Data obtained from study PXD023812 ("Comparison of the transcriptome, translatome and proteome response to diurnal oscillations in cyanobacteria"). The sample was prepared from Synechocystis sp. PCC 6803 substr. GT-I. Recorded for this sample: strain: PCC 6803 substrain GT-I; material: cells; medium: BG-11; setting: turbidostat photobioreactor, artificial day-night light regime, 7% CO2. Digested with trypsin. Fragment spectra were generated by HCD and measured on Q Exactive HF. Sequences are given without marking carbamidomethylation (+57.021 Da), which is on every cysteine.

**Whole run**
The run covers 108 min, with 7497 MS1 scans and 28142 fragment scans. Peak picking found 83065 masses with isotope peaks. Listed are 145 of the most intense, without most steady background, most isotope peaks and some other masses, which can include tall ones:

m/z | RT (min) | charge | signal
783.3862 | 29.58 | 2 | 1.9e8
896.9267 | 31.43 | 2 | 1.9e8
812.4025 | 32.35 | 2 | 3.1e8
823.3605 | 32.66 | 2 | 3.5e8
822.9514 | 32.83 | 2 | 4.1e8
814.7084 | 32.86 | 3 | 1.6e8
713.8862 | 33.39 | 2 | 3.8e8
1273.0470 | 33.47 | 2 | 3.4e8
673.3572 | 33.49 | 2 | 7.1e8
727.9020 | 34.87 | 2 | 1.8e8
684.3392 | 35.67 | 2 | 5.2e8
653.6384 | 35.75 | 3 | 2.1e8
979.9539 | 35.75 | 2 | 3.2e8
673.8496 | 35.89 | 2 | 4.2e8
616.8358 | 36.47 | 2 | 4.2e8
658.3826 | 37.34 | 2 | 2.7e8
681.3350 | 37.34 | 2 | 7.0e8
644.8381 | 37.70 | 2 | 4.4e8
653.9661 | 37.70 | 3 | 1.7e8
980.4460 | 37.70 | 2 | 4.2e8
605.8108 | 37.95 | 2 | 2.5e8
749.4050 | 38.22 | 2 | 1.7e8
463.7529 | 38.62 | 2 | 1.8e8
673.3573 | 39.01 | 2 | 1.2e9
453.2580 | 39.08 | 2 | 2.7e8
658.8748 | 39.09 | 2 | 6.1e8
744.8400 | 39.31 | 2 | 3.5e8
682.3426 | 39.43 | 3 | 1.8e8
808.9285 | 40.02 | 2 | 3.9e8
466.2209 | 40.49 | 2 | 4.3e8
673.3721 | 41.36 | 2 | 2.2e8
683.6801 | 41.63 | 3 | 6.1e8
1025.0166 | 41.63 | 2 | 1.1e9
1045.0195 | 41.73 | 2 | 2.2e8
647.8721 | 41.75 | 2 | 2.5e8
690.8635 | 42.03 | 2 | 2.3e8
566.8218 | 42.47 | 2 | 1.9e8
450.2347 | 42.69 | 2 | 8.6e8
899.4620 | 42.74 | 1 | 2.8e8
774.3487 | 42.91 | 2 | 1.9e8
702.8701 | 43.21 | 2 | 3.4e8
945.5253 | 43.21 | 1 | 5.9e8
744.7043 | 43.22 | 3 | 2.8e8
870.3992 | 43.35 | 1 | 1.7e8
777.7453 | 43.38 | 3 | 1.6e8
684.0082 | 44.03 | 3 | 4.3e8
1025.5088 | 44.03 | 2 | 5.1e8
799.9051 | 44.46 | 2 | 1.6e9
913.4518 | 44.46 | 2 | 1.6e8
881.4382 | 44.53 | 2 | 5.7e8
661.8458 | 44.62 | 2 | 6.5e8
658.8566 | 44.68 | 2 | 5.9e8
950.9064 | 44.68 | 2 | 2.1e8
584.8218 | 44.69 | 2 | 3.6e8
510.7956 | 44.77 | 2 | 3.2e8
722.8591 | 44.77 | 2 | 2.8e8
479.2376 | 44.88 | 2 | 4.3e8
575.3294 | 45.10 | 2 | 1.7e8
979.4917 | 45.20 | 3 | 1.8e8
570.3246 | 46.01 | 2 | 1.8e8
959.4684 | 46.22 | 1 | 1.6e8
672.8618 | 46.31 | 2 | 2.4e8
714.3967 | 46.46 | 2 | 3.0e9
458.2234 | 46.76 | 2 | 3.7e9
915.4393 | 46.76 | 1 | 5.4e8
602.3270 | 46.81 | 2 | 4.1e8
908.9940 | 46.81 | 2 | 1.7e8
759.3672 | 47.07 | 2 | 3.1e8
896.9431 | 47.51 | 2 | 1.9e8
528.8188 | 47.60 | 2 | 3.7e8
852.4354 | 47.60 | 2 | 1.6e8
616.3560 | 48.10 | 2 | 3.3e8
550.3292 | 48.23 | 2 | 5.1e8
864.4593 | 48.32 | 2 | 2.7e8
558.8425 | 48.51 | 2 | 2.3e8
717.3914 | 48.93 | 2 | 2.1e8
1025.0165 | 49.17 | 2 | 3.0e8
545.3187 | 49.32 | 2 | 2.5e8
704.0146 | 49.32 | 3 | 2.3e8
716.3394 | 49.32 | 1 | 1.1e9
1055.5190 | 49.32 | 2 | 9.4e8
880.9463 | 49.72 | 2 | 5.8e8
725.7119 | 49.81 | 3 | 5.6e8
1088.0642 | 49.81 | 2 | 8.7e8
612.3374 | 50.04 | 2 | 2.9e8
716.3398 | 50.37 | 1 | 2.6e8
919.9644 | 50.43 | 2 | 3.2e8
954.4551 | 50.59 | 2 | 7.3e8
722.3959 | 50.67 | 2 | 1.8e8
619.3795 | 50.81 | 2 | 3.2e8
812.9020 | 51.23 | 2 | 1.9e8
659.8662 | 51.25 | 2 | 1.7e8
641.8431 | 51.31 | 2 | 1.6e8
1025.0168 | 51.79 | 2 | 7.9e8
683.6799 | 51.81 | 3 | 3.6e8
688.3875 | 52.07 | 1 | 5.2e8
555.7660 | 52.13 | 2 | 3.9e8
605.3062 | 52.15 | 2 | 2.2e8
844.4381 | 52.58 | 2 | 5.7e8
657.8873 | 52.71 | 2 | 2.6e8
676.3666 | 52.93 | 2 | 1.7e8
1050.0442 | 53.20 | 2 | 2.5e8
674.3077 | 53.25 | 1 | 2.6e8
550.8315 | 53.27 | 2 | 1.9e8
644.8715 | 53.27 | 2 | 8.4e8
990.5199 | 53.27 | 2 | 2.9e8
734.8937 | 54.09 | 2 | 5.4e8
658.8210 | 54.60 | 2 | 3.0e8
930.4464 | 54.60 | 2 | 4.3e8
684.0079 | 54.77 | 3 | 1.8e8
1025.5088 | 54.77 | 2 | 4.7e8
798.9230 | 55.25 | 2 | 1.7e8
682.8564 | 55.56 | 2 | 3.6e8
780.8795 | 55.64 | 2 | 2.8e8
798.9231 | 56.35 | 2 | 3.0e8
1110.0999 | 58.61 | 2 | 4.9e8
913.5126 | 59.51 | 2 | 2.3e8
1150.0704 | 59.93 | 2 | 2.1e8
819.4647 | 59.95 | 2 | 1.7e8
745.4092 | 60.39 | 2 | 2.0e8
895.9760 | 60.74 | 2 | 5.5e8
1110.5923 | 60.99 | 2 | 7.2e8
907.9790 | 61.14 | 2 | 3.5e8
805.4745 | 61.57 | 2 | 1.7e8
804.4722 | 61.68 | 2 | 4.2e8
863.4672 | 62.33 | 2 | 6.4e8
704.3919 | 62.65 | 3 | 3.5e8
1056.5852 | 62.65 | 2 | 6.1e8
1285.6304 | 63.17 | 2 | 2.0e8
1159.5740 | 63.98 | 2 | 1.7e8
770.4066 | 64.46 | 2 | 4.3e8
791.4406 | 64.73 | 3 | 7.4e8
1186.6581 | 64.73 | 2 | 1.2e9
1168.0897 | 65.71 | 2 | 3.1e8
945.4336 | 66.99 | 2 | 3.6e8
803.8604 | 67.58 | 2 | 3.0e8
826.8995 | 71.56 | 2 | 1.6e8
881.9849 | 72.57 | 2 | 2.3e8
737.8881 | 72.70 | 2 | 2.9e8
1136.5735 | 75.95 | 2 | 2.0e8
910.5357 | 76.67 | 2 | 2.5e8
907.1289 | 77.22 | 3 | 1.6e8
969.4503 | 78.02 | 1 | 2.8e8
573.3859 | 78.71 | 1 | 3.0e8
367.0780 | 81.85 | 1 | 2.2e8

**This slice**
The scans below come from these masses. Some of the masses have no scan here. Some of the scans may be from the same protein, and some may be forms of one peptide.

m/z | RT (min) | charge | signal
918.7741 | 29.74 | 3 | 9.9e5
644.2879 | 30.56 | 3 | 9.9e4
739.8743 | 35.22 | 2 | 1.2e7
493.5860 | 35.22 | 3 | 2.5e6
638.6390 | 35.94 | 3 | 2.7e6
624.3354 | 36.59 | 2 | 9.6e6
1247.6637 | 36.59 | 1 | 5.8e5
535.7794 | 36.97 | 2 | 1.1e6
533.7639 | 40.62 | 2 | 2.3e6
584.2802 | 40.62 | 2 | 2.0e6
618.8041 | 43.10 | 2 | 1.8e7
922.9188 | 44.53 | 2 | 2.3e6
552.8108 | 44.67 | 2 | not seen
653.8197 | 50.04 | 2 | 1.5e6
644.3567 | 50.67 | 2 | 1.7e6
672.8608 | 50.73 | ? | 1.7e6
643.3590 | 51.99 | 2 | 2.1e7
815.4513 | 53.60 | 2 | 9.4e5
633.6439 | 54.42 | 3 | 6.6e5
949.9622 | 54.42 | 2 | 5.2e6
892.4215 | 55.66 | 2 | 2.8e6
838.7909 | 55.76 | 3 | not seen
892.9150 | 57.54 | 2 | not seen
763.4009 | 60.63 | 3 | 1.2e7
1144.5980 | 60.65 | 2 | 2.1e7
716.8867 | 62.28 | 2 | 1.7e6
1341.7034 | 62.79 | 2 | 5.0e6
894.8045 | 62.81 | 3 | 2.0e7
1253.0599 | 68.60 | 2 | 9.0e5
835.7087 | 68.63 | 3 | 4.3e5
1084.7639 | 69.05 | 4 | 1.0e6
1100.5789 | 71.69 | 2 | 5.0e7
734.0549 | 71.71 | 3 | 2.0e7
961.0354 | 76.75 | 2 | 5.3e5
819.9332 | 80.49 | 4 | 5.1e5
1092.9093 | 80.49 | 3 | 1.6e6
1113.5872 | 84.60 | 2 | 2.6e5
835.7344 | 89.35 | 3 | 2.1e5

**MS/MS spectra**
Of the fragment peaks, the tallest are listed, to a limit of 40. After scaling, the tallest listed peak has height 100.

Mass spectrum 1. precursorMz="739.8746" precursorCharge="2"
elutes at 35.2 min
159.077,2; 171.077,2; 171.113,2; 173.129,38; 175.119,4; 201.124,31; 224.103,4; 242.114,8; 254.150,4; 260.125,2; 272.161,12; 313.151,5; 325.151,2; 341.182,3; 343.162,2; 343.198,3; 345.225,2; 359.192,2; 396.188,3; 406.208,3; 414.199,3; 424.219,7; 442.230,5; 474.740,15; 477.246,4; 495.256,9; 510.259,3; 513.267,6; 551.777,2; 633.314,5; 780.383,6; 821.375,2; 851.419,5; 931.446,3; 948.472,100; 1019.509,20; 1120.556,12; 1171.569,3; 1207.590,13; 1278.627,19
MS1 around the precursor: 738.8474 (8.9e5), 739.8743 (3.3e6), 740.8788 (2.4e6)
Proposed sequence: TVASTAPAFCQGIR
Match confidence: 0.99
From: Sll0529 protein (sll0529, Q55517)
Fragment matches: [(948.472, "y8"), (173.129, "a2"), (201.124, "b2"), (1019.509, "y9"), (1278.627, "y12"), (474.740, "y8++"), (1207.590, "y11"), (1120.556, "y10"), (272.161, "b3"), (242.114, "internal AST-H2O"), (513.267, "b6-H2O"), (780.383, "y6"), (442.230, "b5-H2O"), (633.314, "y5"), (851.419, "y7"), (254.150, "b3-H2O"), (175.119, "y1"), (341.182, "b4-H2O"), (931.446, "y8-NH3"), (510.259, "y9++"), (159.077, "internal AS"), (359.192, "b4"), (551.777, "y10-H2O++"), (171.113, "internal VA"), (260.125, "internal AST"), (345.225, "y3")]

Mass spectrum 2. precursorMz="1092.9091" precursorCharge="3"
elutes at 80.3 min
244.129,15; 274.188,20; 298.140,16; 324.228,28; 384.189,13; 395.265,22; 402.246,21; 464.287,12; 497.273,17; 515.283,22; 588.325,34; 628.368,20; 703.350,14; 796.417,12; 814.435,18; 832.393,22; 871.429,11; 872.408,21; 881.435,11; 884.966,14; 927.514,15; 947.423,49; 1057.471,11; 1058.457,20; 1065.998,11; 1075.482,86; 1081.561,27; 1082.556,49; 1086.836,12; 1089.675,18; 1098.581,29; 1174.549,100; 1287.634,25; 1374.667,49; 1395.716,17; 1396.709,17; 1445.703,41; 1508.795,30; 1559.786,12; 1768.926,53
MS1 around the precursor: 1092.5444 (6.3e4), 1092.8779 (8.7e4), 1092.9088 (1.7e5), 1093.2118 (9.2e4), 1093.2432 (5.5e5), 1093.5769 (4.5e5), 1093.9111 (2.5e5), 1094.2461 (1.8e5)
Proposed sequence: TAAISALGELGNPEALPLLASLVQDEDWQVR
Match confidence: 0.99
From: Sll1663 protein (sll1663, P72807)
Fragment matches: [(1174.549, "y9"), (1075.482, "y8"), (1768.926, "y15"), (1374.667, "y11"), (947.423, "y7"), (1445.703, "y12"), (588.325, "y4"), (1508.795, "b16"), (1098.581, "b12"), (324.228, "internal LPL"), (1081.561, "b12-NH3"), (1287.634, "y10"), (832.393, "y6"), (515.283, "b6"), (395.265, "internal ALPL"), (402.246, "y3"), (1058.457, "y8-NH3"), (628.368, "b7"), (274.188, "y2"), (814.435, "b9"), (497.273, "b6-H2O"), (1396.709, "b15 isotope"), (1395.716, "b15"), (298.140, "internal PEA"), (927.514, "b10"), (244.129, "b3"), (884.966, "y15++"), (703.350, "y5"), (796.417, "b9-H2O"), (1057.471, "y8-H2O")]

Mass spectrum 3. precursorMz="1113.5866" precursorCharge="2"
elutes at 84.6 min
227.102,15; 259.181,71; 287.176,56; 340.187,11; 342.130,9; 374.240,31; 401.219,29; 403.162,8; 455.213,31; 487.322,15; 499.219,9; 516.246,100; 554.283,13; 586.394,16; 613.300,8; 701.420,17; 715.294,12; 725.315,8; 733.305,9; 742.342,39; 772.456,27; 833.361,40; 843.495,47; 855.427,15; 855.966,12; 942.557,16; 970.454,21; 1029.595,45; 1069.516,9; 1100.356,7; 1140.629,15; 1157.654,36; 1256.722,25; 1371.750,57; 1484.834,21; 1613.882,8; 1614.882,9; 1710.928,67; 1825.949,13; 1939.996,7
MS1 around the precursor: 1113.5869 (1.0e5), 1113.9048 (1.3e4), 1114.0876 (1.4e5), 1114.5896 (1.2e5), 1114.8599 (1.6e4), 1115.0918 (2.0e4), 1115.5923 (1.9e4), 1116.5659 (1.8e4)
Proposed sequence: [Delta:H(2)C(2)]-LFNDPEIDVQSVAADVIGGLK
Match confidence: 0.65
Not ruled out: something unlisted (prob. 0.35)
From: Sll1663 protein (sll1663, P72807), if the peptide is right
Fragment matches: [(516.246, "b4"), (259.181, "a2"), (1710.928, "y17"), (1371.750, "y14"), (287.176, "b2"), (843.495, "y9"), (1029.595, "y11"), (742.342, "b6"), (1157.654, "y12"), (374.240, "y4"), (455.213, "internal DPEI"), (401.219, "b3"), (772.456, "y8"), (1256.722, "y13"), (1484.834, "y15"), (970.454, "b8"), (701.420, "y7"), (586.394, "y6"), (942.557, "y10"), (487.322, "y5"), (1140.629, "y12-NH3"), (227.102, "internal PE"), (855.427, "b7"), (554.283, "internal PEIDV"), (1825.949, "y18"), (855.966, "y17++"), (340.187, "internal PEI"), (1614.882, "y16 isotope"), (342.130, "internal DPE"), (499.219, "b4-NH3"), (1069.516, "b9"), (1613.882, "y16"), (613.300, "b5"), (725.315, "b6-NH3"), (1939.996, "y19")]

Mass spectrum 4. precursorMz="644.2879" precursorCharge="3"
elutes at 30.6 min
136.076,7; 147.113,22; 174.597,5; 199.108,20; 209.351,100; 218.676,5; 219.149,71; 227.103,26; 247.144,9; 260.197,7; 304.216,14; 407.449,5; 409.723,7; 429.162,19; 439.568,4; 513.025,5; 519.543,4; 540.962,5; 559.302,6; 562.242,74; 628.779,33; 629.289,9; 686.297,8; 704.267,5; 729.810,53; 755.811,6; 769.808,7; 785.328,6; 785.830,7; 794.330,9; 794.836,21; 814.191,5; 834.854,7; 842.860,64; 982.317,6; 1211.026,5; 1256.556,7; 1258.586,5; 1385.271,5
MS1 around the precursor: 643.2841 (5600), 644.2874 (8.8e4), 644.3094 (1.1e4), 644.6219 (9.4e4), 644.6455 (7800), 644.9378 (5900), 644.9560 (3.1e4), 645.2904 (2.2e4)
Proposed sequence: FVPESN[Deamidated]CYDDRSEALK
Match confidence: 0.99
From: Bicarbonate transporter BicA (bicA, Q55415)
Fragment matches: [(562.242, "y14+++"), (219.149, "a2"), (842.860, "y14++"), (729.810, "y12++"), (628.779, "y10++"), (227.103, "internal PE"), (147.113, "y1"), (199.108, "internal PE-CO"), (429.162, "internal PESN[Deamidated]"), (794.330, "y13++"), (247.144, "b2"), (686.297, "y11++"), (409.723, "y7++"), (260.197, "y2"), (1256.556, "y10"), (785.830, "y13-NH3++"), (136.076, "imm. Y"), (785.328, "y13-H2O++")]

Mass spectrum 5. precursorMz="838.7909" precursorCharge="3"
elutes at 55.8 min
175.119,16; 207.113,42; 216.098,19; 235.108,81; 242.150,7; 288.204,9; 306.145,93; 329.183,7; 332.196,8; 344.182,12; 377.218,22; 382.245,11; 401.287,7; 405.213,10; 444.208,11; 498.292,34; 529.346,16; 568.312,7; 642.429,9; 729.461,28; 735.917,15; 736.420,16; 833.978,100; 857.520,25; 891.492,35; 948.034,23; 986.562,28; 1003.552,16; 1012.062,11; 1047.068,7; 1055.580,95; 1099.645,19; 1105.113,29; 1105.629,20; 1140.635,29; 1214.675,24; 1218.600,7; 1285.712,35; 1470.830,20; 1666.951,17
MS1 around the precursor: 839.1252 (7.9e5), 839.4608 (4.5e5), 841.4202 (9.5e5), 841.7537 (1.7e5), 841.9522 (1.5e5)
Proposed sequence: YAAVSQLDPVGKADLEQSLQLLR
Match confidence: 0.99
From: Sll1663 protein (sll1663, P72807)
Fragment matches: [(833.978, "y15++"), (1055.580, "y19++"), (306.145, "b3"), (235.108, "b2"), (207.113, "a2"), (1285.712, "y11"), (891.492, "y16++"), (1105.113, "y20++"), (1140.635, "y21++"), (729.461, "y6"), (986.562, "y8"), (857.520, "y7"), (1214.675, "y10"), (948.034, "y17++"), (377.218, "a4"), (1470.830, "y13"), (216.098, "internal SQ"), (1099.645, "y9"), (1666.951, "y15"), (736.420, "y13++ isotope"), (175.119, "y1"), (529.346, "y4"), (1003.552, "y18-NH3++"), (735.917, "y13++"), (444.208, "internal SQLD"), (1012.062, "y18++"), (382.245, "internal PVGK"), (405.213, "b4"), (642.429, "y5"), (288.204, "y2"), (401.287, "y3"), (242.150, "internal QL"), (329.183, "internal SQL"), (568.312, "internal PVGKAD"), (1047.068, "y19-NH3++")]

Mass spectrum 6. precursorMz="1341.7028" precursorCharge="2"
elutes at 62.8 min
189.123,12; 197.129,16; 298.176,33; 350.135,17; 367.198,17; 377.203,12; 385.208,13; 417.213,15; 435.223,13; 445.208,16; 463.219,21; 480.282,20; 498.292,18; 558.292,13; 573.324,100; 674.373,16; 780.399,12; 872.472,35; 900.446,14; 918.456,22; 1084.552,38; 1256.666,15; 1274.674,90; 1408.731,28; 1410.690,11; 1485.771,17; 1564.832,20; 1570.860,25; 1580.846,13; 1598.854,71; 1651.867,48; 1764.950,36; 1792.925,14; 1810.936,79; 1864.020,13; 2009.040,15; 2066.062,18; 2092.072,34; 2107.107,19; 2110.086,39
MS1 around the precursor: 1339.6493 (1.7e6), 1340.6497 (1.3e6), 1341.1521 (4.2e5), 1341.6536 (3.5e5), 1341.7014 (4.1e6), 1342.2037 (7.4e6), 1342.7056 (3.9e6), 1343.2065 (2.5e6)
Proposed sequence: EYGLIDQVISRPNLPDPTTPVTSLG
Match confidence: 0.99
From: ATP-dependent Clp protease proteolytic subunit 2 (clpP2, Q59993)
Fragment matches: [(573.324, "y6"), (1274.674, "b11"), (1810.936, "b16"), (1598.854, "b14"), (1651.867, "y16"), (2110.086, "b19"), (1084.552, "y11"), (1764.950, "y17"), (872.472, "y9"), (2092.072, "b19-H2O"), (298.176, "internal TPV"), (1408.731, "y14"), (1570.860, "a14"), (918.456, "b8"), (463.219, "b4"), (1564.832, "y15"), (2107.107, "y20"), (498.292, "internal PVTSL"), (1485.771, "b13"), (350.135, "b3"), (674.373, "y7"), (197.129, "internal PV"), (445.208, "b4-H2O"), (2009.040, "b18"), (1256.666, "b11-H2O"), (900.446, "b8-H2O"), (1792.925, "b16-H2O"), (1580.846, "b14-H2O"), (385.208, "internal PVTS"), (1864.020, "y18"), (435.223, "a4"), (558.292, "b5-H2O"), (189.123, "y2"), (377.203, "y4")]

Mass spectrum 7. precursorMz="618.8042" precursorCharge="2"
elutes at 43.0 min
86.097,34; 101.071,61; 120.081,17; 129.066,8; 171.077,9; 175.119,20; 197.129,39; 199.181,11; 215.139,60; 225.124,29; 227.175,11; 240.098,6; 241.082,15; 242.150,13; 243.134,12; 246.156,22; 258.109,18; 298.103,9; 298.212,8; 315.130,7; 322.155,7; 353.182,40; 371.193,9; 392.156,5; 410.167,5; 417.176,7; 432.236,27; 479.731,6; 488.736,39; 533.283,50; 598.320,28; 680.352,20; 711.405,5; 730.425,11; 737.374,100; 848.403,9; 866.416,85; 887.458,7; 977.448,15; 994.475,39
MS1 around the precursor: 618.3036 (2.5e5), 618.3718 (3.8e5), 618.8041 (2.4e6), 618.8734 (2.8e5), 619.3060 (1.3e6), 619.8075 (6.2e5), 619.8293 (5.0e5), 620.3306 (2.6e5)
Proposed sequence: ELQEGFTWAR
Match confidence: 0.99
From: Slr1618 protein (slr1618, P72896)
Fragment matches: [(737.374, "y6"), (866.416, "y7"), (101.071, "imm. Q"), (215.139, "a2"), (533.283, "y4"), (353.182, "b3-H2O"), (994.475, "y8"), (488.736, "y8-H2O++"), (86.097, "imm. L/I"), (225.124, "b2-H2O"), (432.236, "y3"), (246.156, "y2"), (680.352, "y5"), (175.119, "y1"), (258.109, "internal QE"), (120.081, "imm. F"), (977.448, "y8-NH3"), (242.150, "internal LQ"), (243.134, "b2"), (371.193, "b3"), (848.403, "y7-H2O"), (315.130, "internal QEG"), (240.098, "internal QE-H2O")]

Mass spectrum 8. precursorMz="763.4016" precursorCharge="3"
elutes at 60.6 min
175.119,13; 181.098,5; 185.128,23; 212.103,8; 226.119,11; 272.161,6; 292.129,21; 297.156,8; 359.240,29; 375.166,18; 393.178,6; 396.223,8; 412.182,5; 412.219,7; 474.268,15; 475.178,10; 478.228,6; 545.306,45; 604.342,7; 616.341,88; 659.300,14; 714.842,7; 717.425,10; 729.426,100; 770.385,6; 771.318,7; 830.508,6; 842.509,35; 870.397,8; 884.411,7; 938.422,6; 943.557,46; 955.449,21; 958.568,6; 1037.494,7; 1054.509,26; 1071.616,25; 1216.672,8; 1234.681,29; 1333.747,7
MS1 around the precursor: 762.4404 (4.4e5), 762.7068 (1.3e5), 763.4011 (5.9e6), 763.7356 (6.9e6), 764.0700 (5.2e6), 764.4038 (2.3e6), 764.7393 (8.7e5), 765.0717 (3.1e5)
Proposed sequence: AISSANDPQAVYQTLLAADALR
Match confidence: 0.99
From: Sll0529 protein (sll0529, Q55517)
Fragment matches: [(729.426, "y7"), (616.341, "y6"), (943.557, "y9"), (545.306, "y5"), (842.509, "y8"), (359.240, "y3"), (1234.681, "y11"), (1054.509, "b11"), (1071.616, "y10"), (185.128, "b2"), (955.449, "b10"), (292.129, "internal YQ"), (375.166, "internal YQT-H2O"), (474.268, "y4"), (659.300, "b7"), (175.119, "y1"), (226.119, "internal PQ"), (396.223, "internal PQAV"), (1216.672, "y11-H2O"), (297.156, "internal PQA"), (1037.494, "b11-NH3"), (884.411, "b9"), (1333.747, "y12"), (412.219, "b5-H2O"), (272.161, "b3"), (938.422, "b10-NH3"), (393.178, "internal YQT"), (412.182, "internal DPQA")]

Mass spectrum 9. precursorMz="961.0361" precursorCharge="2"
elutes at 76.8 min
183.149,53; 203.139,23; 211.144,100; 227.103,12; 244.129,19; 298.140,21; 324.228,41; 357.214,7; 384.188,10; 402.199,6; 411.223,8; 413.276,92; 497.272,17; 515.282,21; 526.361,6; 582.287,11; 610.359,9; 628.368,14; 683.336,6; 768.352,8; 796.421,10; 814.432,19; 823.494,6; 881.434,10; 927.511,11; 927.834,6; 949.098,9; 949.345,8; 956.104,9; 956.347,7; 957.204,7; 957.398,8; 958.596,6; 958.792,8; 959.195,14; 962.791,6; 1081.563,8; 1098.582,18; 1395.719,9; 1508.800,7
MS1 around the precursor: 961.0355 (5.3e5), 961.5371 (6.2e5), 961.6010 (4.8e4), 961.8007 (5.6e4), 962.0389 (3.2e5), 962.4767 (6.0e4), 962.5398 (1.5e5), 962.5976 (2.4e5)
Against scan 2, the neutral mass is about 1355.65 Da lighter. Recurring here: that scan's b3, b6, b7, b9, b10, b12, b15 and b16. Moved by the same mass: scan 2's y15 to 413.276 (y4 here).
Proposed sequence: TAAISALGELGNPEALPLLA
Match confidence: 0.99
From: Sll1663 protein (sll1663, P72807)
Fragment matches: [(211.144, "internal LP"), (413.276, "y4"), (183.149, "internal LP-CO"), (324.228, "internal LPL"), (203.139, "y2"), (515.282, "b6"), (298.140, "internal PEA"), (244.129, "b3"), (814.432, "b9"), (1098.582, "b12"), (497.272, "b6-H2O"), (628.368, "b7"), (227.103, "internal PE"), (927.511, "b10"), (796.421, "b9-H2O"), (1395.719, "b15"), (610.359, "b7-H2O"), (411.223, "internal PEAL"), (1081.563, "b12-NH3"), (1508.800, "b16"), (357.214, "b4"), (526.361, "y5"), (823.494, "y8")]

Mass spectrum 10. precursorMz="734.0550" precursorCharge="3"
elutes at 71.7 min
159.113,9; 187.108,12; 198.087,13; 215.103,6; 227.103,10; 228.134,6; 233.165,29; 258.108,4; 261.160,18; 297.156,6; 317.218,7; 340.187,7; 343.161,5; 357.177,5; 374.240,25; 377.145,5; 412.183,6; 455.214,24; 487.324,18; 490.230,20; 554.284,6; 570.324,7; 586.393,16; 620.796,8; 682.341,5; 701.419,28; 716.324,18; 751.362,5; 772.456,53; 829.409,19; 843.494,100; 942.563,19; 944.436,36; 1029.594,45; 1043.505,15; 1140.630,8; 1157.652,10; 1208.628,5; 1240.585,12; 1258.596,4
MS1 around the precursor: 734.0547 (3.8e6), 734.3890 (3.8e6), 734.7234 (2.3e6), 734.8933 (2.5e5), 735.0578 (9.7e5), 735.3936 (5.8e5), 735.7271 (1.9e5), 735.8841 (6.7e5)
Proposed sequence: LFNDPEIDVQSVAADVIGGLK
Match confidence: 0.99
From: Sll1663 protein (sll1663, P72807)
Fragment matches: [(843.494, "y9"), (772.456, "y8"), (1029.594, "y11"), (944.436, "b8"), (233.165, "a2"), (701.419, "y7"), (374.240, "y4"), (455.214, "internal DPEI"), (490.230, "b4"), (942.563, "y10"), (829.409, "b7"), (487.324, "y5"), (261.160, "b2"), (716.324, "b6"), (586.393, "y6"), (1043.505, "b9"), (1240.585, "b11-H2O"), (187.108, "internal SV"), (1157.652, "y12"), (227.103, "internal PE"), (159.113, "y3++"), (1140.630, "y12-NH3"), (340.187, "internal PEI"), (317.218, "y3"), (570.324, "y12-H2O++"), (228.134, "internal VQ"), (554.284, "internal PEIDV"), (215.103, "internal DV"), (682.341, "internal PEIDVQ"), (377.145, "internal FND"), (357.177, "internal VAAD"), (343.161, "internal DVQ"), (258.108, "internal AAD"), (1258.596, "b11")]

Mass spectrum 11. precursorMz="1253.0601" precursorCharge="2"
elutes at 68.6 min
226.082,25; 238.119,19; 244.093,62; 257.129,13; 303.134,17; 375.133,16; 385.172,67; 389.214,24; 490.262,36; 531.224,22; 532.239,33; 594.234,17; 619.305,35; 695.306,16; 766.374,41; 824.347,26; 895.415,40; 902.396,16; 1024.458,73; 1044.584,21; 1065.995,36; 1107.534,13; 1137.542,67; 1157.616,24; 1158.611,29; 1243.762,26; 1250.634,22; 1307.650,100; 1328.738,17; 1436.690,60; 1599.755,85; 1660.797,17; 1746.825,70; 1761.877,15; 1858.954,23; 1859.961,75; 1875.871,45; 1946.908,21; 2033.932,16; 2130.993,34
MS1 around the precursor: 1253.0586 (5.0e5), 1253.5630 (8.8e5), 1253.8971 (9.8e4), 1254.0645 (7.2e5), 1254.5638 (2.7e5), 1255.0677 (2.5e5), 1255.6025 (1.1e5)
Proposed sequence: ENMPSAEFYEGLIEEFETNQK
Match confidence: 0.99
From: Slr1618 protein (slr1618, P72896)
Fragment matches: [(1307.650, "y11"), (1599.755, "y13"), (1024.458, "y8"), (1746.825, "y14"), (385.172, "internal PSAE"), (1137.542, "y9"), (244.093, "b2"), (1436.690, "y12"), (1875.871, "y15"), (766.374, "y6"), (895.415, "y7"), (490.262, "y4"), (1065.995, "y18++"), (619.305, "y5"), (2130.993, "y18"), (532.239, "internal PSAEF"), (226.082, "b2-H2O"), (389.214, "y3"), (1250.634, "y10"), (1946.908, "y16"), (375.133, "b3"), (695.306, "internal PSAEFY"), (2033.932, "y17")]

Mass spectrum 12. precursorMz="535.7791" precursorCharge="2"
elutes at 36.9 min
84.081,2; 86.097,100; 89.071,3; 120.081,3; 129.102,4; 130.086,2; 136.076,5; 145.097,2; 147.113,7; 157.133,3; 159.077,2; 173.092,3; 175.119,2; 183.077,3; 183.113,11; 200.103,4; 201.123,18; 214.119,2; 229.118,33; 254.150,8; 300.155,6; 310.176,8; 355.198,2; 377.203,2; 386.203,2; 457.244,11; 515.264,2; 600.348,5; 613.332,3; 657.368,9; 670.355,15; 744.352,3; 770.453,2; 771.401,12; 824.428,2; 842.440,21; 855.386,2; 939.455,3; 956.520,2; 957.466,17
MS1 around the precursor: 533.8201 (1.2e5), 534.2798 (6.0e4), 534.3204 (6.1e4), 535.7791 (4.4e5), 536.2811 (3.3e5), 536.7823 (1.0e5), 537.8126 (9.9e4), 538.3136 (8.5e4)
Proposed sequence: IN[Deamidated]ATGGVFYK
Match confidence: 0.99
From: Slr1618 protein (slr1618, P72896)
Fragment matches: [(86.097, "imm. L/I"), (229.118, "b2"), (842.440, "y8"), (201.123, "a2"), (957.466, "y9"), (670.355, "y6"), (771.401, "y7"), (457.244, "y3"), (310.176, "y2"), (147.113, "y1"), (300.155, "b3"), (136.076, "imm. Y"), (129.102, "y1-H2O"), (120.081, "imm. F"), (939.455, "y9-H2O"), (173.092, "internal AT"), (744.352, "b8-NH3"), (613.332, "y5"), (130.086, "y1-NH3"), (145.097, "internal AT-CO"), (386.203, "y7++"), (824.428, "y8-H2O"), (159.077, "internal TG"), (214.119, "internal GGV"), (377.203, "y7-H2O++"), (84.081, "imm. K-NH3")]

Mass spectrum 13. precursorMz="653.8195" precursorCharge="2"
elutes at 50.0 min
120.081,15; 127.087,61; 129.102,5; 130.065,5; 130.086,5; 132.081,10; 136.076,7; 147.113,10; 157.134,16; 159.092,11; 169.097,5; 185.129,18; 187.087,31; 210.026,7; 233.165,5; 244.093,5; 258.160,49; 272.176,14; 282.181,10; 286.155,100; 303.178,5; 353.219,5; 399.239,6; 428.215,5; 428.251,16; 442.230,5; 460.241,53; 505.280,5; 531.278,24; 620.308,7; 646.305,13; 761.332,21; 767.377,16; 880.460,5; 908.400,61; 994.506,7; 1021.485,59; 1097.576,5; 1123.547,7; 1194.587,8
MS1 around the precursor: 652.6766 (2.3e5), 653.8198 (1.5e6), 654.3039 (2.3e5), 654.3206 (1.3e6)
Proposed sequence: VWIFDDAPSEK
Match confidence: 0.99
From: Slr2105 protein (slr2105, P73934)
Fragment matches: [(286.155, "b2"), (908.400, "y8"), (1021.485, "y9"), (460.241, "y4"), (258.160, "a2"), (531.278, "y5"), (761.332, "y7"), (120.081, "imm. F"), (646.305, "y6"), (159.092, "imm. W"), (147.113, "y1"), (399.239, "b3"), (442.230, "y4-H2O"), (169.097, "internal AP"), (130.086, "y1-NH3"), (129.102, "y1-H2O")]

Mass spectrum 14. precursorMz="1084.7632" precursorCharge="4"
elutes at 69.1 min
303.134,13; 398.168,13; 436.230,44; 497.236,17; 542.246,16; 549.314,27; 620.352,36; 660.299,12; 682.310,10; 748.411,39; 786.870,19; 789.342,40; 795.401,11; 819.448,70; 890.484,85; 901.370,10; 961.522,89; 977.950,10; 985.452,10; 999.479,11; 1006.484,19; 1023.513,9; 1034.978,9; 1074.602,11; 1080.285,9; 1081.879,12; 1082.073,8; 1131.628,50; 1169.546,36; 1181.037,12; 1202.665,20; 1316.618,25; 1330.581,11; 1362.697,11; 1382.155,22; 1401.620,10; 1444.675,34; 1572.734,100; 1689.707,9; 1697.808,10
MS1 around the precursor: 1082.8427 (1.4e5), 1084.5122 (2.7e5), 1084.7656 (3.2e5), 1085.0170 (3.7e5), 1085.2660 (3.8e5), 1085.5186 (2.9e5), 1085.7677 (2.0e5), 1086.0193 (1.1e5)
Proposed sequence: IVHPTVDEDYFQQPN[Deamidated]GQVYEPLSEDACAGLAAAQALFGGR isolated at M+1
Match confidence: 0.85
Not ruled out: something unlisted (prob. 0.15)
From: Sll0529 protein (sll0529, Q55517)
Fragment matches: [(1572.734, "b13"), (961.522, "y10"), (890.484, "y9"), (819.448, "y8"), (1131.628, "y12"), (436.230, "y4"), (748.411, "y7"), (1169.546, "b10"), (620.352, "y6"), (1444.675, "b12"), (549.314, "y5"), (1316.618, "b11"), (1382.155, "y27++"), (1202.665, "y13"), (786.870, "b13++"), (1006.484, "b9"), (497.236, "internal PN[Deamidated]GQV"), (542.246, "internal PTVDE"), (398.168, "internal QPN[Deamidated]G"), (1181.037, "b20++"), (660.299, "internal PN[Deamidated]GQVY"), (1074.602, "y11"), (1362.697, "y14"), (985.452, "b17++"), (1034.978, "b18++")]

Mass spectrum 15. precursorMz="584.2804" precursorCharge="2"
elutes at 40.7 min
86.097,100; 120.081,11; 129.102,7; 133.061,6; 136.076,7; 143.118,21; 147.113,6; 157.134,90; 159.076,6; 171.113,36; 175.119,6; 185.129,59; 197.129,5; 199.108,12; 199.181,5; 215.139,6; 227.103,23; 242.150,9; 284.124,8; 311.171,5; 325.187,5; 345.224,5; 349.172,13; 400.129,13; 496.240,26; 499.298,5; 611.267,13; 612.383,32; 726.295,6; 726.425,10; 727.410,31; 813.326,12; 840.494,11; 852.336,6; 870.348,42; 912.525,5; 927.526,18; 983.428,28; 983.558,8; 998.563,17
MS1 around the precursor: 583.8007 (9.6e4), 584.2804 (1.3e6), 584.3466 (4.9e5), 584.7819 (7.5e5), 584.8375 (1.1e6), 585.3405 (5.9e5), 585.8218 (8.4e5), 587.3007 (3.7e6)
Proposed sequence: ALLGSDN[Deamidated]FSDK
Match confidence: 0.99
From: Sll1663 protein (sll1663, P72807)
Fragment matches: [(86.097, "imm. L/I"), (157.134, "a2"), (185.129, "b2"), (870.348, "y8"), (171.113, "internal LG"), (983.428, "y9"), (496.240, "y4"), (143.118, "internal LG-CO"), (611.267, "y5"), (349.172, "y3"), (813.326, "y7"), (120.081, "imm. F"), (129.102, "y1-H2O"), (147.113, "y1"), (726.295, "y6"), (852.336, "y8-H2O")]

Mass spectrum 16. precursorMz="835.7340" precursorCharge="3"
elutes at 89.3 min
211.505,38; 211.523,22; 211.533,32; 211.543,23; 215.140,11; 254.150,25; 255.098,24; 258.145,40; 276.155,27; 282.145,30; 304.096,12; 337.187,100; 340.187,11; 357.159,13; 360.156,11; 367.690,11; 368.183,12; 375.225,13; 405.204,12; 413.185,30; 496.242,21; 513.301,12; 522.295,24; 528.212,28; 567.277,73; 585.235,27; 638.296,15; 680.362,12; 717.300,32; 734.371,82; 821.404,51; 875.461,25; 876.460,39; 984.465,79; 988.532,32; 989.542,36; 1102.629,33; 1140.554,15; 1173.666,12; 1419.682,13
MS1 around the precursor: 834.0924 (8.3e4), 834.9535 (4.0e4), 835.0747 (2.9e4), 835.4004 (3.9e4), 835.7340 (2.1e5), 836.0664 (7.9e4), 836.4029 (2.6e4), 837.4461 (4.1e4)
Proposed sequence: no peptide assigned

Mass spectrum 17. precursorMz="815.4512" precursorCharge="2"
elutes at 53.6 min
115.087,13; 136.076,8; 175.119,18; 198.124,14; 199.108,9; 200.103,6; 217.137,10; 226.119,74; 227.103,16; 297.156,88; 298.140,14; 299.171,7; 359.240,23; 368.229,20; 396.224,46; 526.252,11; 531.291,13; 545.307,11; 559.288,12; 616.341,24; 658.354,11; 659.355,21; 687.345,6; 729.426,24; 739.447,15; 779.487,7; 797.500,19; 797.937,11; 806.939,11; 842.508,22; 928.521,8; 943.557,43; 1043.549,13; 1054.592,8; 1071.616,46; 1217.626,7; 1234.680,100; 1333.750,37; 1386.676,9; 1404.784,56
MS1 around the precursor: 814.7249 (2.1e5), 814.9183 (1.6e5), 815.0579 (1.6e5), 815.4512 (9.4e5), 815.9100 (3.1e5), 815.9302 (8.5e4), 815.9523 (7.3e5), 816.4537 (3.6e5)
Compared with scan 8, this peptide measures about 658.30 Da lighter. Shared peaks include scan 8's y5, y6, y7, y8, y9, y10, y11 and y12. Shifted by that mass: that scan's b9 to 226.119 (b2 here), b10 to 297.156 (b3 here), b11 to 396.224 (b4 here).
Proposed sequence: PQAVYQTLLAADALR
Match confidence: 0.99
From: Sll0529 protein (sll0529, Q55517)
Fragment matches: [(1234.680, "y11"), (297.156, "b3"), (226.119, "b2"), (1404.784, "y13"), (396.224, "b4"), (1071.616, "y10"), (943.557, "y9"), (1333.750, "y12"), (616.341, "y6"), (729.426, "y7"), (359.240, "y3"), (842.508, "y8"), (659.355, "a6"), (368.229, "a4"), (175.119, "y1"), (198.124, "a2"), (531.291, "a5"), (559.288, "b5"), (545.307, "y5"), (806.939, "parent-NH3++"), (136.076, "imm. Y"), (1054.592, "y10-NH3"), (299.171, "internal QAV"), (687.345, "b6"), (200.103, "internal QA")]

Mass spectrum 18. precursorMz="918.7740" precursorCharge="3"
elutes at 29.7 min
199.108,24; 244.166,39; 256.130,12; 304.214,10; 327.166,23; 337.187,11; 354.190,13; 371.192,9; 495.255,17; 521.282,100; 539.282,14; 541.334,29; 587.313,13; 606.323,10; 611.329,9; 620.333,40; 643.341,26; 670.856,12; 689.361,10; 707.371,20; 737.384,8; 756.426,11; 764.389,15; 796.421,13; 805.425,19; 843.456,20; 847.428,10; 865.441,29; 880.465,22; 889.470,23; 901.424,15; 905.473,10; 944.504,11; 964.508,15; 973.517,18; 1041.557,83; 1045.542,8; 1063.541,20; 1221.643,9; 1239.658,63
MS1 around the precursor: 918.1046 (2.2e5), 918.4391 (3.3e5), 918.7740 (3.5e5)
Proposed sequence: none found

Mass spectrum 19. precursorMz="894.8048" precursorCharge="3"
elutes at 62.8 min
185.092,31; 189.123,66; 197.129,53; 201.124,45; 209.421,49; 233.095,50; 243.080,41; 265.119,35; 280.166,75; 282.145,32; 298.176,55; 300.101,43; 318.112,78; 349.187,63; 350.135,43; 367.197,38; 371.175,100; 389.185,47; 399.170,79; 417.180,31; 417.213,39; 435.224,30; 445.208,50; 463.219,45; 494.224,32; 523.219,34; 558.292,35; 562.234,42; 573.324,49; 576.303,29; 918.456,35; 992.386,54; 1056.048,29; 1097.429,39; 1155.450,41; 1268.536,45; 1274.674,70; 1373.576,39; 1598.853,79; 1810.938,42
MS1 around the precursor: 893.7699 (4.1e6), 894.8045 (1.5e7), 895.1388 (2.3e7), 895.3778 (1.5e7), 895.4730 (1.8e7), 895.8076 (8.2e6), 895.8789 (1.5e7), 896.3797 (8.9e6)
Same neutral mass as scan 6, in a different charge state and at about the same time. Recurring here: scan 6's b3, b4, b8, b11, b14, b16, y2 and y6.
Proposed sequence: EYGLIDQVISRPNLPDPTTPVTSLG
Match confidence: 0.90
From: ATP-dependent Clp protease proteolytic subunit 2 (clpP2, Q59993)
Fragment matches: [(1598.853, "b14"), (280.166, "internal TPV-H2O"), (1274.674, "b11"), (189.123, "y2"), (298.176, "internal TPV"), (445.208, "b4-H2O"), (573.324, "y6"), (463.219, "b4"), (350.135, "b3"), (1810.938, "b16"), (265.119, "a2"), (558.292, "b5-H2O"), (918.456, "b8"), (435.224, "a4"), (576.303, "b5")]

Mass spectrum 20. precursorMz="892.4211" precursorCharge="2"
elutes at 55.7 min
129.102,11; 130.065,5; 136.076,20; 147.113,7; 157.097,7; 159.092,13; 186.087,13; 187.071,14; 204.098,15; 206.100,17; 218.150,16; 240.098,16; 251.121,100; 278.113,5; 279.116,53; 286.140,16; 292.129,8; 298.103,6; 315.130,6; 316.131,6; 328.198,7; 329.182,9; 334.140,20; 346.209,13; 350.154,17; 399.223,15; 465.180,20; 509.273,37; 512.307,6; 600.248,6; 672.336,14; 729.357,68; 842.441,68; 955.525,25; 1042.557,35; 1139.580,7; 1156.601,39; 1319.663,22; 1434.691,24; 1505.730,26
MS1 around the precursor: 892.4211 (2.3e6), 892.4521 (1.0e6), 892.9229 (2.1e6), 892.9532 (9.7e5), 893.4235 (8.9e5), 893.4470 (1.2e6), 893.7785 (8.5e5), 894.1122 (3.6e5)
Proposed sequence: MFADYNSILGYYQAK
Match confidence: 0.99
From: Slr1618 protein (slr1618, P72896)
Fragment matches: [(251.121, "a2"), (729.357, "y6"), (842.441, "y7"), (279.116, "b2"), (1156.601, "y10"), (509.273, "y4"), (1042.557, "y9"), (1505.730, "y13"), (955.525, "y8"), (1434.691, "y12"), (1319.663, "y11"), (334.140, "internal FAD"), (465.180, "b4"), (136.076, "imm. Y"), (350.154, "b3"), (218.150, "y2"), (672.336, "y5"), (187.071, "internal AD"), (346.209, "y3"), (129.102, "y1-H2O"), (329.182, "y3-NH3"), (292.129, "internal YQ"), (147.113, "y1"), (1139.580, "y10-NH3"), (328.198, "y3-H2O"), (278.113, "internal YN")]

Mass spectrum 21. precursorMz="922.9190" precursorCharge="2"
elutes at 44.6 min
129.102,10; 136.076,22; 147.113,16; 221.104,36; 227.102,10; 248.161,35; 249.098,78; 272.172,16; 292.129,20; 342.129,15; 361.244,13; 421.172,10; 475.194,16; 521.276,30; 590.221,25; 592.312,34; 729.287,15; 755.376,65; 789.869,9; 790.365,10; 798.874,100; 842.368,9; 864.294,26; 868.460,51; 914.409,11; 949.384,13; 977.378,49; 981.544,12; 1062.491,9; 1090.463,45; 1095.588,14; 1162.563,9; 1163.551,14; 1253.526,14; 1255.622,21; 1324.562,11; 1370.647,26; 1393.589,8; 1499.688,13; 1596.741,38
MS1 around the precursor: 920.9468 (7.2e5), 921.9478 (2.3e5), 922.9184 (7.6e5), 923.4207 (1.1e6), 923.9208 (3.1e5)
Proposed sequence: [Gln->pyro-Glu]-QHPEDCNIIYACITK
Match confidence: 0.99
From: Slr1618 protein (slr1618, P72896)
Fragment matches: [(798.874, "y13++"), (249.098, "b2"), (755.376, "y6"), (868.460, "y7"), (977.378, "b8"), (1090.463, "b9"), (1596.741, "y13"), (221.104, "a2"), (248.161, "y2"), (592.312, "y5"), (521.276, "y4"), (864.294, "b7"), (1370.647, "y11"), (590.221, "b5"), (136.076, "imm. Y"), (1255.622, "y10"), (475.194, "b4"), (147.113, "y1"), (729.287, "internal PEDCNI"), (342.129, "internal PED"), (1095.588, "y9"), (1253.526, "b10"), (949.384, "a8"), (361.244, "y3"), (1499.688, "y12"), (981.544, "y8"), (914.409, "parent-NH3++"), (1324.562, "b11"), (227.102, "internal PE"), (129.102, "y1-H2O"), (790.365, "y13-NH3++"), (789.869, "y13-H2O++")]

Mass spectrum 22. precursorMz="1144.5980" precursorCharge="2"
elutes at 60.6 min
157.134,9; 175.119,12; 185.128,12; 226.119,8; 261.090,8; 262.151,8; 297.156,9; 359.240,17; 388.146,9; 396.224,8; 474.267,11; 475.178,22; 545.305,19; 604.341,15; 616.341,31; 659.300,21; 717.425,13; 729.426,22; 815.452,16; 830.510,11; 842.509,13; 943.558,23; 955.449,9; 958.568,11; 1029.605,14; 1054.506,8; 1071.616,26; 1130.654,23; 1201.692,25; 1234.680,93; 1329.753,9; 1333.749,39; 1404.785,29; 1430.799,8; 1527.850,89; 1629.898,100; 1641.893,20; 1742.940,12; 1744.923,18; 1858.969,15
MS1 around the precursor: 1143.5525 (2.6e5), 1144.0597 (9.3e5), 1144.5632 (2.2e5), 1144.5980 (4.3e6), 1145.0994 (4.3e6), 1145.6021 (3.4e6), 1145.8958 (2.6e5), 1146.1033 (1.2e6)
Same neutral mass as scan 8, at another charge and at about the same time. Shared peaks include that scan's y5, y6, y7, y8, y9, y10, y11 and y12.
Proposed sequence: AISSANDPQAVYQTLLAADALR
Match confidence: 0.99
From: Sll0529 protein (sll0529, Q55517)
Fragment matches: [(1629.898, "y15"), (1234.680, "y11"), (1333.749, "y12"), (616.341, "y6"), (1404.785, "y13"), (1071.616, "y10"), (943.558, "y9"), (729.426, "y7"), (659.300, "b7"), (545.305, "y5"), (1744.923, "y16"), (359.240, "y3"), (815.452, "y15++"), (1858.969, "y17"), (842.509, "y8"), (175.119, "y1"), (185.128, "b2"), (474.267, "y4"), (297.156, "internal PQA"), (955.449, "b10"), (157.134, "a2"), (388.146, "internal SAND"), (396.224, "internal PQAV"), (226.119, "internal PQ")]

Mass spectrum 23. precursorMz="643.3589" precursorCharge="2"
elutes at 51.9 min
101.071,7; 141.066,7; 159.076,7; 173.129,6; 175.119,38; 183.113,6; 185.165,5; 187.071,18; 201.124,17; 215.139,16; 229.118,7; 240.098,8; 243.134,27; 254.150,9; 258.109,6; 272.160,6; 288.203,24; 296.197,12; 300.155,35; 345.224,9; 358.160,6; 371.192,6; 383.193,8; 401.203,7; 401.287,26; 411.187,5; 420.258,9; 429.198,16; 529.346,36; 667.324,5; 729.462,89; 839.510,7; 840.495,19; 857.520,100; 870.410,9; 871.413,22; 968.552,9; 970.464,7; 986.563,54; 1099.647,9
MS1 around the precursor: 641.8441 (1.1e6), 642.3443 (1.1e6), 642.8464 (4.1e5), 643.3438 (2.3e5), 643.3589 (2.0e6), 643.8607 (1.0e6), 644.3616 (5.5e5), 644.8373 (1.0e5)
Against scan 5, the neutral mass is about 1228.65 Da lighter. Recurring here: that scan's y1, y2, y3, y4, y6, y7, y8 and y9.
Proposed sequence: ADLEQSLQLLR
Match confidence: 0.99
From: Sll1663 protein (sll1663, P72807)
Fragment matches: [(857.520, "y7"), (729.462, "y6"), (986.563, "y8"), (175.119, "y1"), (529.346, "y4"), (300.155, "b3"), (243.134, "internal LE"), (401.287, "y3"), (288.203, "y2"), (840.495, "y7-NH3"), (187.071, "b2"), (201.124, "internal SL"), (215.139, "internal LE-CO"), (429.198, "b4"), (1099.647, "y9"), (420.258, "y7-H2O++"), (968.552, "y8-H2O"), (240.098, "internal EQ-H2O"), (159.076, "a2"), (229.118, "internal DL"), (401.203, "a4"), (839.510, "y7-H2O"), (101.071, "imm. Q"), (272.160, "a3"), (371.192, "internal LEQ"), (173.129, "internal SL-CO"), (258.109, "internal EQ"), (358.160, "internal DLE"), (183.113, "internal SL-H2O"), (411.187, "b4-H2O")]

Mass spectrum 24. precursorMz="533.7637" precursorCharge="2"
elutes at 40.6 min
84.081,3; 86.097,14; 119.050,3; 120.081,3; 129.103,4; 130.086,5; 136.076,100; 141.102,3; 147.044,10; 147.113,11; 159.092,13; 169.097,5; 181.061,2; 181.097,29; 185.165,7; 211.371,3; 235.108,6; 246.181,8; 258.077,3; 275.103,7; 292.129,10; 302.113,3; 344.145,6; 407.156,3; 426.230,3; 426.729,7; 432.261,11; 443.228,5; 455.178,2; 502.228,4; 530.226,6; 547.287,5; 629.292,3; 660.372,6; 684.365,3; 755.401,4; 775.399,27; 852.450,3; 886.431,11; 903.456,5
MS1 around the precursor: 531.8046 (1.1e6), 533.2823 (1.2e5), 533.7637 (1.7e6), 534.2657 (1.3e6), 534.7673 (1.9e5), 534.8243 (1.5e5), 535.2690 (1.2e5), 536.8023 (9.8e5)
Proposed sequence: YQDLDWVK
Match confidence: 0.99
From: Sll0886 protein (sll0886, Q55362)
Fragment matches: [(136.076, "imm. Y"), (775.399, "y6"), (86.097, "imm. L/I"), (159.092, "imm. W"), (886.431, "y7-NH3"), (147.113, "y1"), (432.261, "y3"), (292.129, "b2"), (246.181, "y2"), (275.103, "b2-NH3"), (344.145, "internal DLD"), (660.372, "y5"), (530.226, "internal DLDW"), (903.456, "y7"), (443.228, "y7-H2O++"), (130.086, "y1-NH3"), (547.287, "y4"), (129.103, "y1-H2O"), (502.228, "b4-H2O"), (302.113, "internal DW"), (407.156, "b3"), (84.081, "imm. K-NH3")]

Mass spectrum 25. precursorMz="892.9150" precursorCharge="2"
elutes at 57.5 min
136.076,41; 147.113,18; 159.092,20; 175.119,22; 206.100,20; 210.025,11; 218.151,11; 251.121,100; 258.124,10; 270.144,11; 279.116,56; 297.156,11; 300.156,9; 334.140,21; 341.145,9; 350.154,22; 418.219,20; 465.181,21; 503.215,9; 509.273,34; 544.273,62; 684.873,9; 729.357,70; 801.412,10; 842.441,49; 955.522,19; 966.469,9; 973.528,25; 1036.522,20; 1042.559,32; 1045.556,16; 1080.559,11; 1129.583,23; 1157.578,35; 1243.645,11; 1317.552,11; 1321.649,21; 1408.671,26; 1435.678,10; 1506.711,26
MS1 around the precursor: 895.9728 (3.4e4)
Against scan 20, the neutral mass is about 0.99 Da heavier. The peaks in common include that scan's b4, y1, y2, y4, y6, y7, y8 and y9. Shifted by that mass: that scan's y10 to 1157.578, y12 to 1435.678, y13 to 1506.711.
Proposed sequence: MFADYN[Deamidated]SILGYYQAK
Match confidence: 0.99
From: Slr1618 protein (slr1618, P72896)
Fragment matches: [(251.121, "a2"), (729.357, "y6"), (279.116, "b2"), (842.441, "y7"), (136.076, "imm. Y"), (1157.578, "y10"), (509.273, "y4"), (1042.559, "y9"), (1506.711, "y13"), (350.154, "b3"), (334.140, "internal FAD"), (465.181, "b4"), (955.522, "y8"), (147.113, "y1"), (218.151, "y2"), (1435.678, "y12")]

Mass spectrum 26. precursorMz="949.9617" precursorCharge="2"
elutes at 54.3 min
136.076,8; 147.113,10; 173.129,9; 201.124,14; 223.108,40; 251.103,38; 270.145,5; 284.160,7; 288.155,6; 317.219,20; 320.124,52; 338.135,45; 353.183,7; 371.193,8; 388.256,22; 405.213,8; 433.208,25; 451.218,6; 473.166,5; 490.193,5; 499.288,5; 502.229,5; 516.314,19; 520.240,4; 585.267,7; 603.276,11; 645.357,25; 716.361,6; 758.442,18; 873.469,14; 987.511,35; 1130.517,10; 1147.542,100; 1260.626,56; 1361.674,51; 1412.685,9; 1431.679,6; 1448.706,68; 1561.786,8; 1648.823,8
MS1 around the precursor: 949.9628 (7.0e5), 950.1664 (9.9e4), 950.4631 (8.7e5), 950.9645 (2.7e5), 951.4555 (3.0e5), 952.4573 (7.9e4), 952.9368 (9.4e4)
Proposed sequence: SYSLSTLCNDIEQAGLK
Match confidence: 0.99
From: Slr1618 protein (slr1618, P72896)
Fragment matches: [(1147.542, "y10"), (1448.706, "y13"), (1260.626, "y11"), (320.124, "b3-H2O"), (1361.674, "y12"), (338.135, "b3"), (223.108, "a2"), (251.103, "b2"), (987.511, "y9"), (645.357, "y6"), (433.208, "b4-H2O"), (388.256, "y4"), (317.219, "y3"), (516.314, "y5"), (758.442, "y7"), (873.469, "y8"), (201.124, "internal SL"), (147.113, "y1"), (1130.517, "y10-NH3"), (173.129, "internal SL-CO"), (136.076, "imm. Y"), (1561.786, "y14"), (1648.823, "y15"), (371.193, "internal IEQ"), (353.183, "internal IEQ-H2O"), (1431.679, "y13-NH3"), (288.155, "internal SLS"), (451.218, "b4"), (499.288, "y5-NH3"), (270.145, "internal SLS-H2O"), (520.240, "b5-H2O")]

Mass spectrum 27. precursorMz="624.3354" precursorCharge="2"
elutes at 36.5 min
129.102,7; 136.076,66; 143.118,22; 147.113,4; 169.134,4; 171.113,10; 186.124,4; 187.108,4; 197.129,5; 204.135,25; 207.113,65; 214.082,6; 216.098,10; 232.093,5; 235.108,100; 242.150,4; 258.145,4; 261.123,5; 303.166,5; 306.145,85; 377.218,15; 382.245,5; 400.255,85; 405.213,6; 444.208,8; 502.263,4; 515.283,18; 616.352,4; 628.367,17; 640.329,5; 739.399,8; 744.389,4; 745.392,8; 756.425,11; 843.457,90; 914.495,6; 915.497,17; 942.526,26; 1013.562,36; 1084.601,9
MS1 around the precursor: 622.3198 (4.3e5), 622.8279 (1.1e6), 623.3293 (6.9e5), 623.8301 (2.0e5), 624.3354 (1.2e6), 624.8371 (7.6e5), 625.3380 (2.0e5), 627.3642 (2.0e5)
Compared with scan 5, the neutral mass is about 1266.69 Da lighter. Shared peaks include scan 5's b2, b3 and b4. Moved by the same mass: scan 5's y13 to 204.135 (y2 here), y15 to 400.255 (y4 here).
Proposed sequence: YAAVSQLDPVGK
Match confidence: 0.99
From: Sll1663 protein (sll1663, P72807)
Fragment matches: [(235.108, "b2"), (843.457, "y8"), (306.145, "b3"), (400.255, "y4"), (136.076, "imm. Y"), (207.113, "a2"), (1013.562, "y10"), (942.526, "y9"), (204.135, "y2"), (143.118, "internal AV-CO"), (515.283, "y5"), (628.367, "y6"), (377.218, "a4"), (756.425, "y7"), (171.113, "internal AV"), (216.098, "internal SQ"), (1084.601, "y11"), (739.399, "y7-NH3"), (444.208, "internal SQLD"), (129.102, "y1-H2O"), (405.213, "b4"), (382.245, "y4-H2O"), (197.129, "internal PV"), (169.134, "internal PV-CO"), (242.150, "internal QL"), (187.108, "y2-NH3"), (186.124, "y2-H2O"), (147.113, "y1"), (258.145, "internal AVS")]
Probable second peptide in the scan: SSGVGLEITPER, charge 2, m/z 622.83; its peaks: b3 232.093, y4 502.263, y6 744.389, y8 914.495

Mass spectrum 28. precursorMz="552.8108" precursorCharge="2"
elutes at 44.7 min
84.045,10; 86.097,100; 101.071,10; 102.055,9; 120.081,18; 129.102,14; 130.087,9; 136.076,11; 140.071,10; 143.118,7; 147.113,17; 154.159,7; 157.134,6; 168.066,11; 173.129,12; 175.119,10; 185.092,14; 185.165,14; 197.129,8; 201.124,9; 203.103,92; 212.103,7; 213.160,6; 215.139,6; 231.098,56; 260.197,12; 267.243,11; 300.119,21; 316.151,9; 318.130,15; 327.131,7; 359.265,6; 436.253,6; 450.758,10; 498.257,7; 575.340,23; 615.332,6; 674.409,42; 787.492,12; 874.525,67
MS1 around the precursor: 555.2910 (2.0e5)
Proposed sequence: TESIVSEVLK
Match confidence: 0.99
From: Slr6101 protein (slr6101, Q6YRQ3)
Fragment matches: [(86.097, "imm. L/I"), (203.103, "a2"), (874.525, "y8"), (231.098, "b2"), (674.409, "y6"), (575.340, "y5"), (300.119, "b3-H2O"), (147.113, "y1"), (318.130, "b3"), (185.165, "internal IV-CO"), (129.102, "y1-H2O"), (260.197, "y2"), (173.129, "internal SI-CO"), (787.492, "y7"), (84.045, "imm. E-H2O"), (316.151, "internal VSE"), (201.124, "internal SI"), (130.087, "y1-NH3"), (102.055, "imm. E"), (213.160, "internal IV"), (359.265, "y3")]

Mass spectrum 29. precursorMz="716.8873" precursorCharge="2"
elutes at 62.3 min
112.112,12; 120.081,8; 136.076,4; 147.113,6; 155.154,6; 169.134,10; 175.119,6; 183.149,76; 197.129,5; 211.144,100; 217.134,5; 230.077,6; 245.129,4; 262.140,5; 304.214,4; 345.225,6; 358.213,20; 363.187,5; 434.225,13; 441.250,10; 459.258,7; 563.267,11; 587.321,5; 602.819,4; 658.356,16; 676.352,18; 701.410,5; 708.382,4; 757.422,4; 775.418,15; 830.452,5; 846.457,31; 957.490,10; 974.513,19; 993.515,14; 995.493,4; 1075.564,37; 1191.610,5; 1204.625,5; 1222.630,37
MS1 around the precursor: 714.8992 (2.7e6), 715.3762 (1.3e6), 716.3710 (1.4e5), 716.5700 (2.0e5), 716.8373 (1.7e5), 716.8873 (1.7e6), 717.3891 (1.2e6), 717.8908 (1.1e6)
Proposed sequence: [Delta:H(2)C(2)]-LAFTQAVLEATDK
Match confidence: 0.85
Not ruled out: something unlisted (prob. 0.15)
From: Sll0529 protein (sll0529, Q55517)
Fragment matches: [(211.144, "b2"), (183.149, "a2"), (1222.630, "y11"), (1075.564, "y10"), (846.457, "y8"), (358.213, "b3"), (974.513, "y9"), (676.352, "y6"), (658.356, "b6"), (775.418, "y7"), (434.225, "y4"), (112.112, "a1"), (563.267, "y5"), (441.250, "b4-H2O"), (957.490, "y9-NH3"), (120.081, "imm. F"), (459.258, "b4"), (147.113, "y1"), (363.187, "y3"), (1204.625, "y11-H2O"), (587.321, "b5"), (262.140, "y2"), (602.819, "y11-H2O++"), (757.422, "b7")]

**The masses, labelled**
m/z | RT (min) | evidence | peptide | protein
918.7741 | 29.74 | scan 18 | unknown | -
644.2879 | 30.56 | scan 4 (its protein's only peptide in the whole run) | FVPESN[Deamidated]CYDDRSEALK | bicA (rests on one peptide)
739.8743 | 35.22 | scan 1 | TVASTAPAFCQGIR | Sll0529 protein (Q55517)
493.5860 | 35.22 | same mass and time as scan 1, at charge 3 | TVASTAPAFCQGIR | Sll0529 protein (Q55517)
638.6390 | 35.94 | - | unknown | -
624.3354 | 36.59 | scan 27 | YAAVSQLDPVGK | Sll1663 protein (P72807)
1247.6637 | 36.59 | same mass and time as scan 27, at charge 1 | YAAVSQLDPVGK | Sll1663 protein (P72807)
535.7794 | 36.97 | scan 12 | IN[Deamidated]ATGGVFYK | Slr1618 protein (P72896)
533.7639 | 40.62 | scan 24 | YQDLDWVK | Sll0886 protein (Q55362)
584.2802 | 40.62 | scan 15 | ALLGSDN[Deamidated]FSDK | Sll1663 protein (P72807)
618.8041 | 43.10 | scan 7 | ELQEGFTWAR | Slr1618 protein (P72896)
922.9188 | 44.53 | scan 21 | [Gln->pyro-Glu]-QHPEDCNIIYACITK | Slr1618 protein (P72896)
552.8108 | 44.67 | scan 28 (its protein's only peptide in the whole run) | TESIVSEVLK | Slr6101 protein (Q6YRQ3) (rests on one peptide)
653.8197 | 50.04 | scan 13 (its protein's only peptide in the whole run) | VWIFDDAPSEK | Slr2105 protein (P73934) (rests on one peptide)
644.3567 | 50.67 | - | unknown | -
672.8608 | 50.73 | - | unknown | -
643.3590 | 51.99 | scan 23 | ADLEQSLQLLR | Sll1663 protein (P72807)
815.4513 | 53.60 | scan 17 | PQAVYQTLLAADALR | Sll0529 protein (Q55517)
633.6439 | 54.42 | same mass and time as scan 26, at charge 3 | SYSLSTLCNDIEQAGLK | Slr1618 protein (P72896)
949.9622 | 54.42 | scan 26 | SYSLSTLCNDIEQAGLK | Slr1618 protein (P72896)
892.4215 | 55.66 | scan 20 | MFADYNSILGYYQAK | Slr1618 protein (P72896)
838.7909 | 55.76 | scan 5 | YAAVSQLDPVGKADLEQSLQLLR | Sll1663 protein (P72807)
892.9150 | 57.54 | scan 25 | MFADYN[Deamidated]SILGYYQAK | Slr1618 protein (P72896)
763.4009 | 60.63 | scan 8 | AISSANDPQAVYQTLLAADALR | Sll0529 protein (Q55517)
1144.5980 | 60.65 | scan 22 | AISSANDPQAVYQTLLAADALR | Sll0529 protein (Q55517)
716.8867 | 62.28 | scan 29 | [Delta:H(2)C(2)]-LAFTQAVLEATDK | Sll0529 protein (Q55517)
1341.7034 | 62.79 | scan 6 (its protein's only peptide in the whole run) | EYGLIDQVISRPNLPDPTTPVTSLG | clpP2 (rests on one peptide)
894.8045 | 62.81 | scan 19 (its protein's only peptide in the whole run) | EYGLIDQVISRPNLPDPTTPVTSLG | clpP2 (rests on one peptide)
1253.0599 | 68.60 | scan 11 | ENMPSAEFYEGLIEEFETNQK | Slr1618 protein (P72896)
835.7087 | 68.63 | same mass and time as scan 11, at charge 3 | ENMPSAEFYEGLIEEFETNQK | Slr1618 protein (P72896)
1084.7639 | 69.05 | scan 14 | IVHPTVDEDYFQQPN[Deamidated]GQVYEPLSEDACAGLAAAQALFGGR isolated at M+1 | Sll0529 protein (Q55517)
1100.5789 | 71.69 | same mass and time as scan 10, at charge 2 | LFNDPEIDVQSVAADVIGGLK | Sll1663 protein (P72807)
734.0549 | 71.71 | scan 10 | LFNDPEIDVQSVAADVIGGLK | Sll1663 protein (P72807)
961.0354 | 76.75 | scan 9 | TAAISALGELGNPEALPLLA | Sll1663 protein (P72807)
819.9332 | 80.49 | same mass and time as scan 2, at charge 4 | TAAISALGELGNPEALPLLASLVQDEDWQVR | Sll1663 protein (P72807)
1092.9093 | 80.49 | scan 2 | TAAISALGELGNPEALPLLASLVQDEDWQVR | Sll1663 protein (P72807)
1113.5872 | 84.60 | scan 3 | [Delta:H(2)C(2)]-LFNDPEIDVQSVAADVIGGLK (uncertain) | Sll1663 protein (P72807), if the peptide is right
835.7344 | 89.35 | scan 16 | unknown | -

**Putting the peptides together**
- Scans 1, 8, 14, 17, 22 and 29: 5 peptides of Sll0529 protein (sll0529, Q55517). These scans cover residues 2-15, 39-60, 272-284 and 428-467 of its 731 residues.
- Scans 2, 5, 9, 10, 15, 23 and 27: 7 peptides of Sll1663 protein (sll1663, P72807). These scans cover residues 10-20, 52-74, 77-97 and 150-180 of its 220 residues. Scan 3 may belong here too.
- Scans 7, 11, 12, 20, 21, 25 and 26: 6 peptides of Slr1618 protein (slr1618, P72896). These scans cover residues 8-17, 20-34, 81-101, 174-200 and 247-261 of its 261 residues.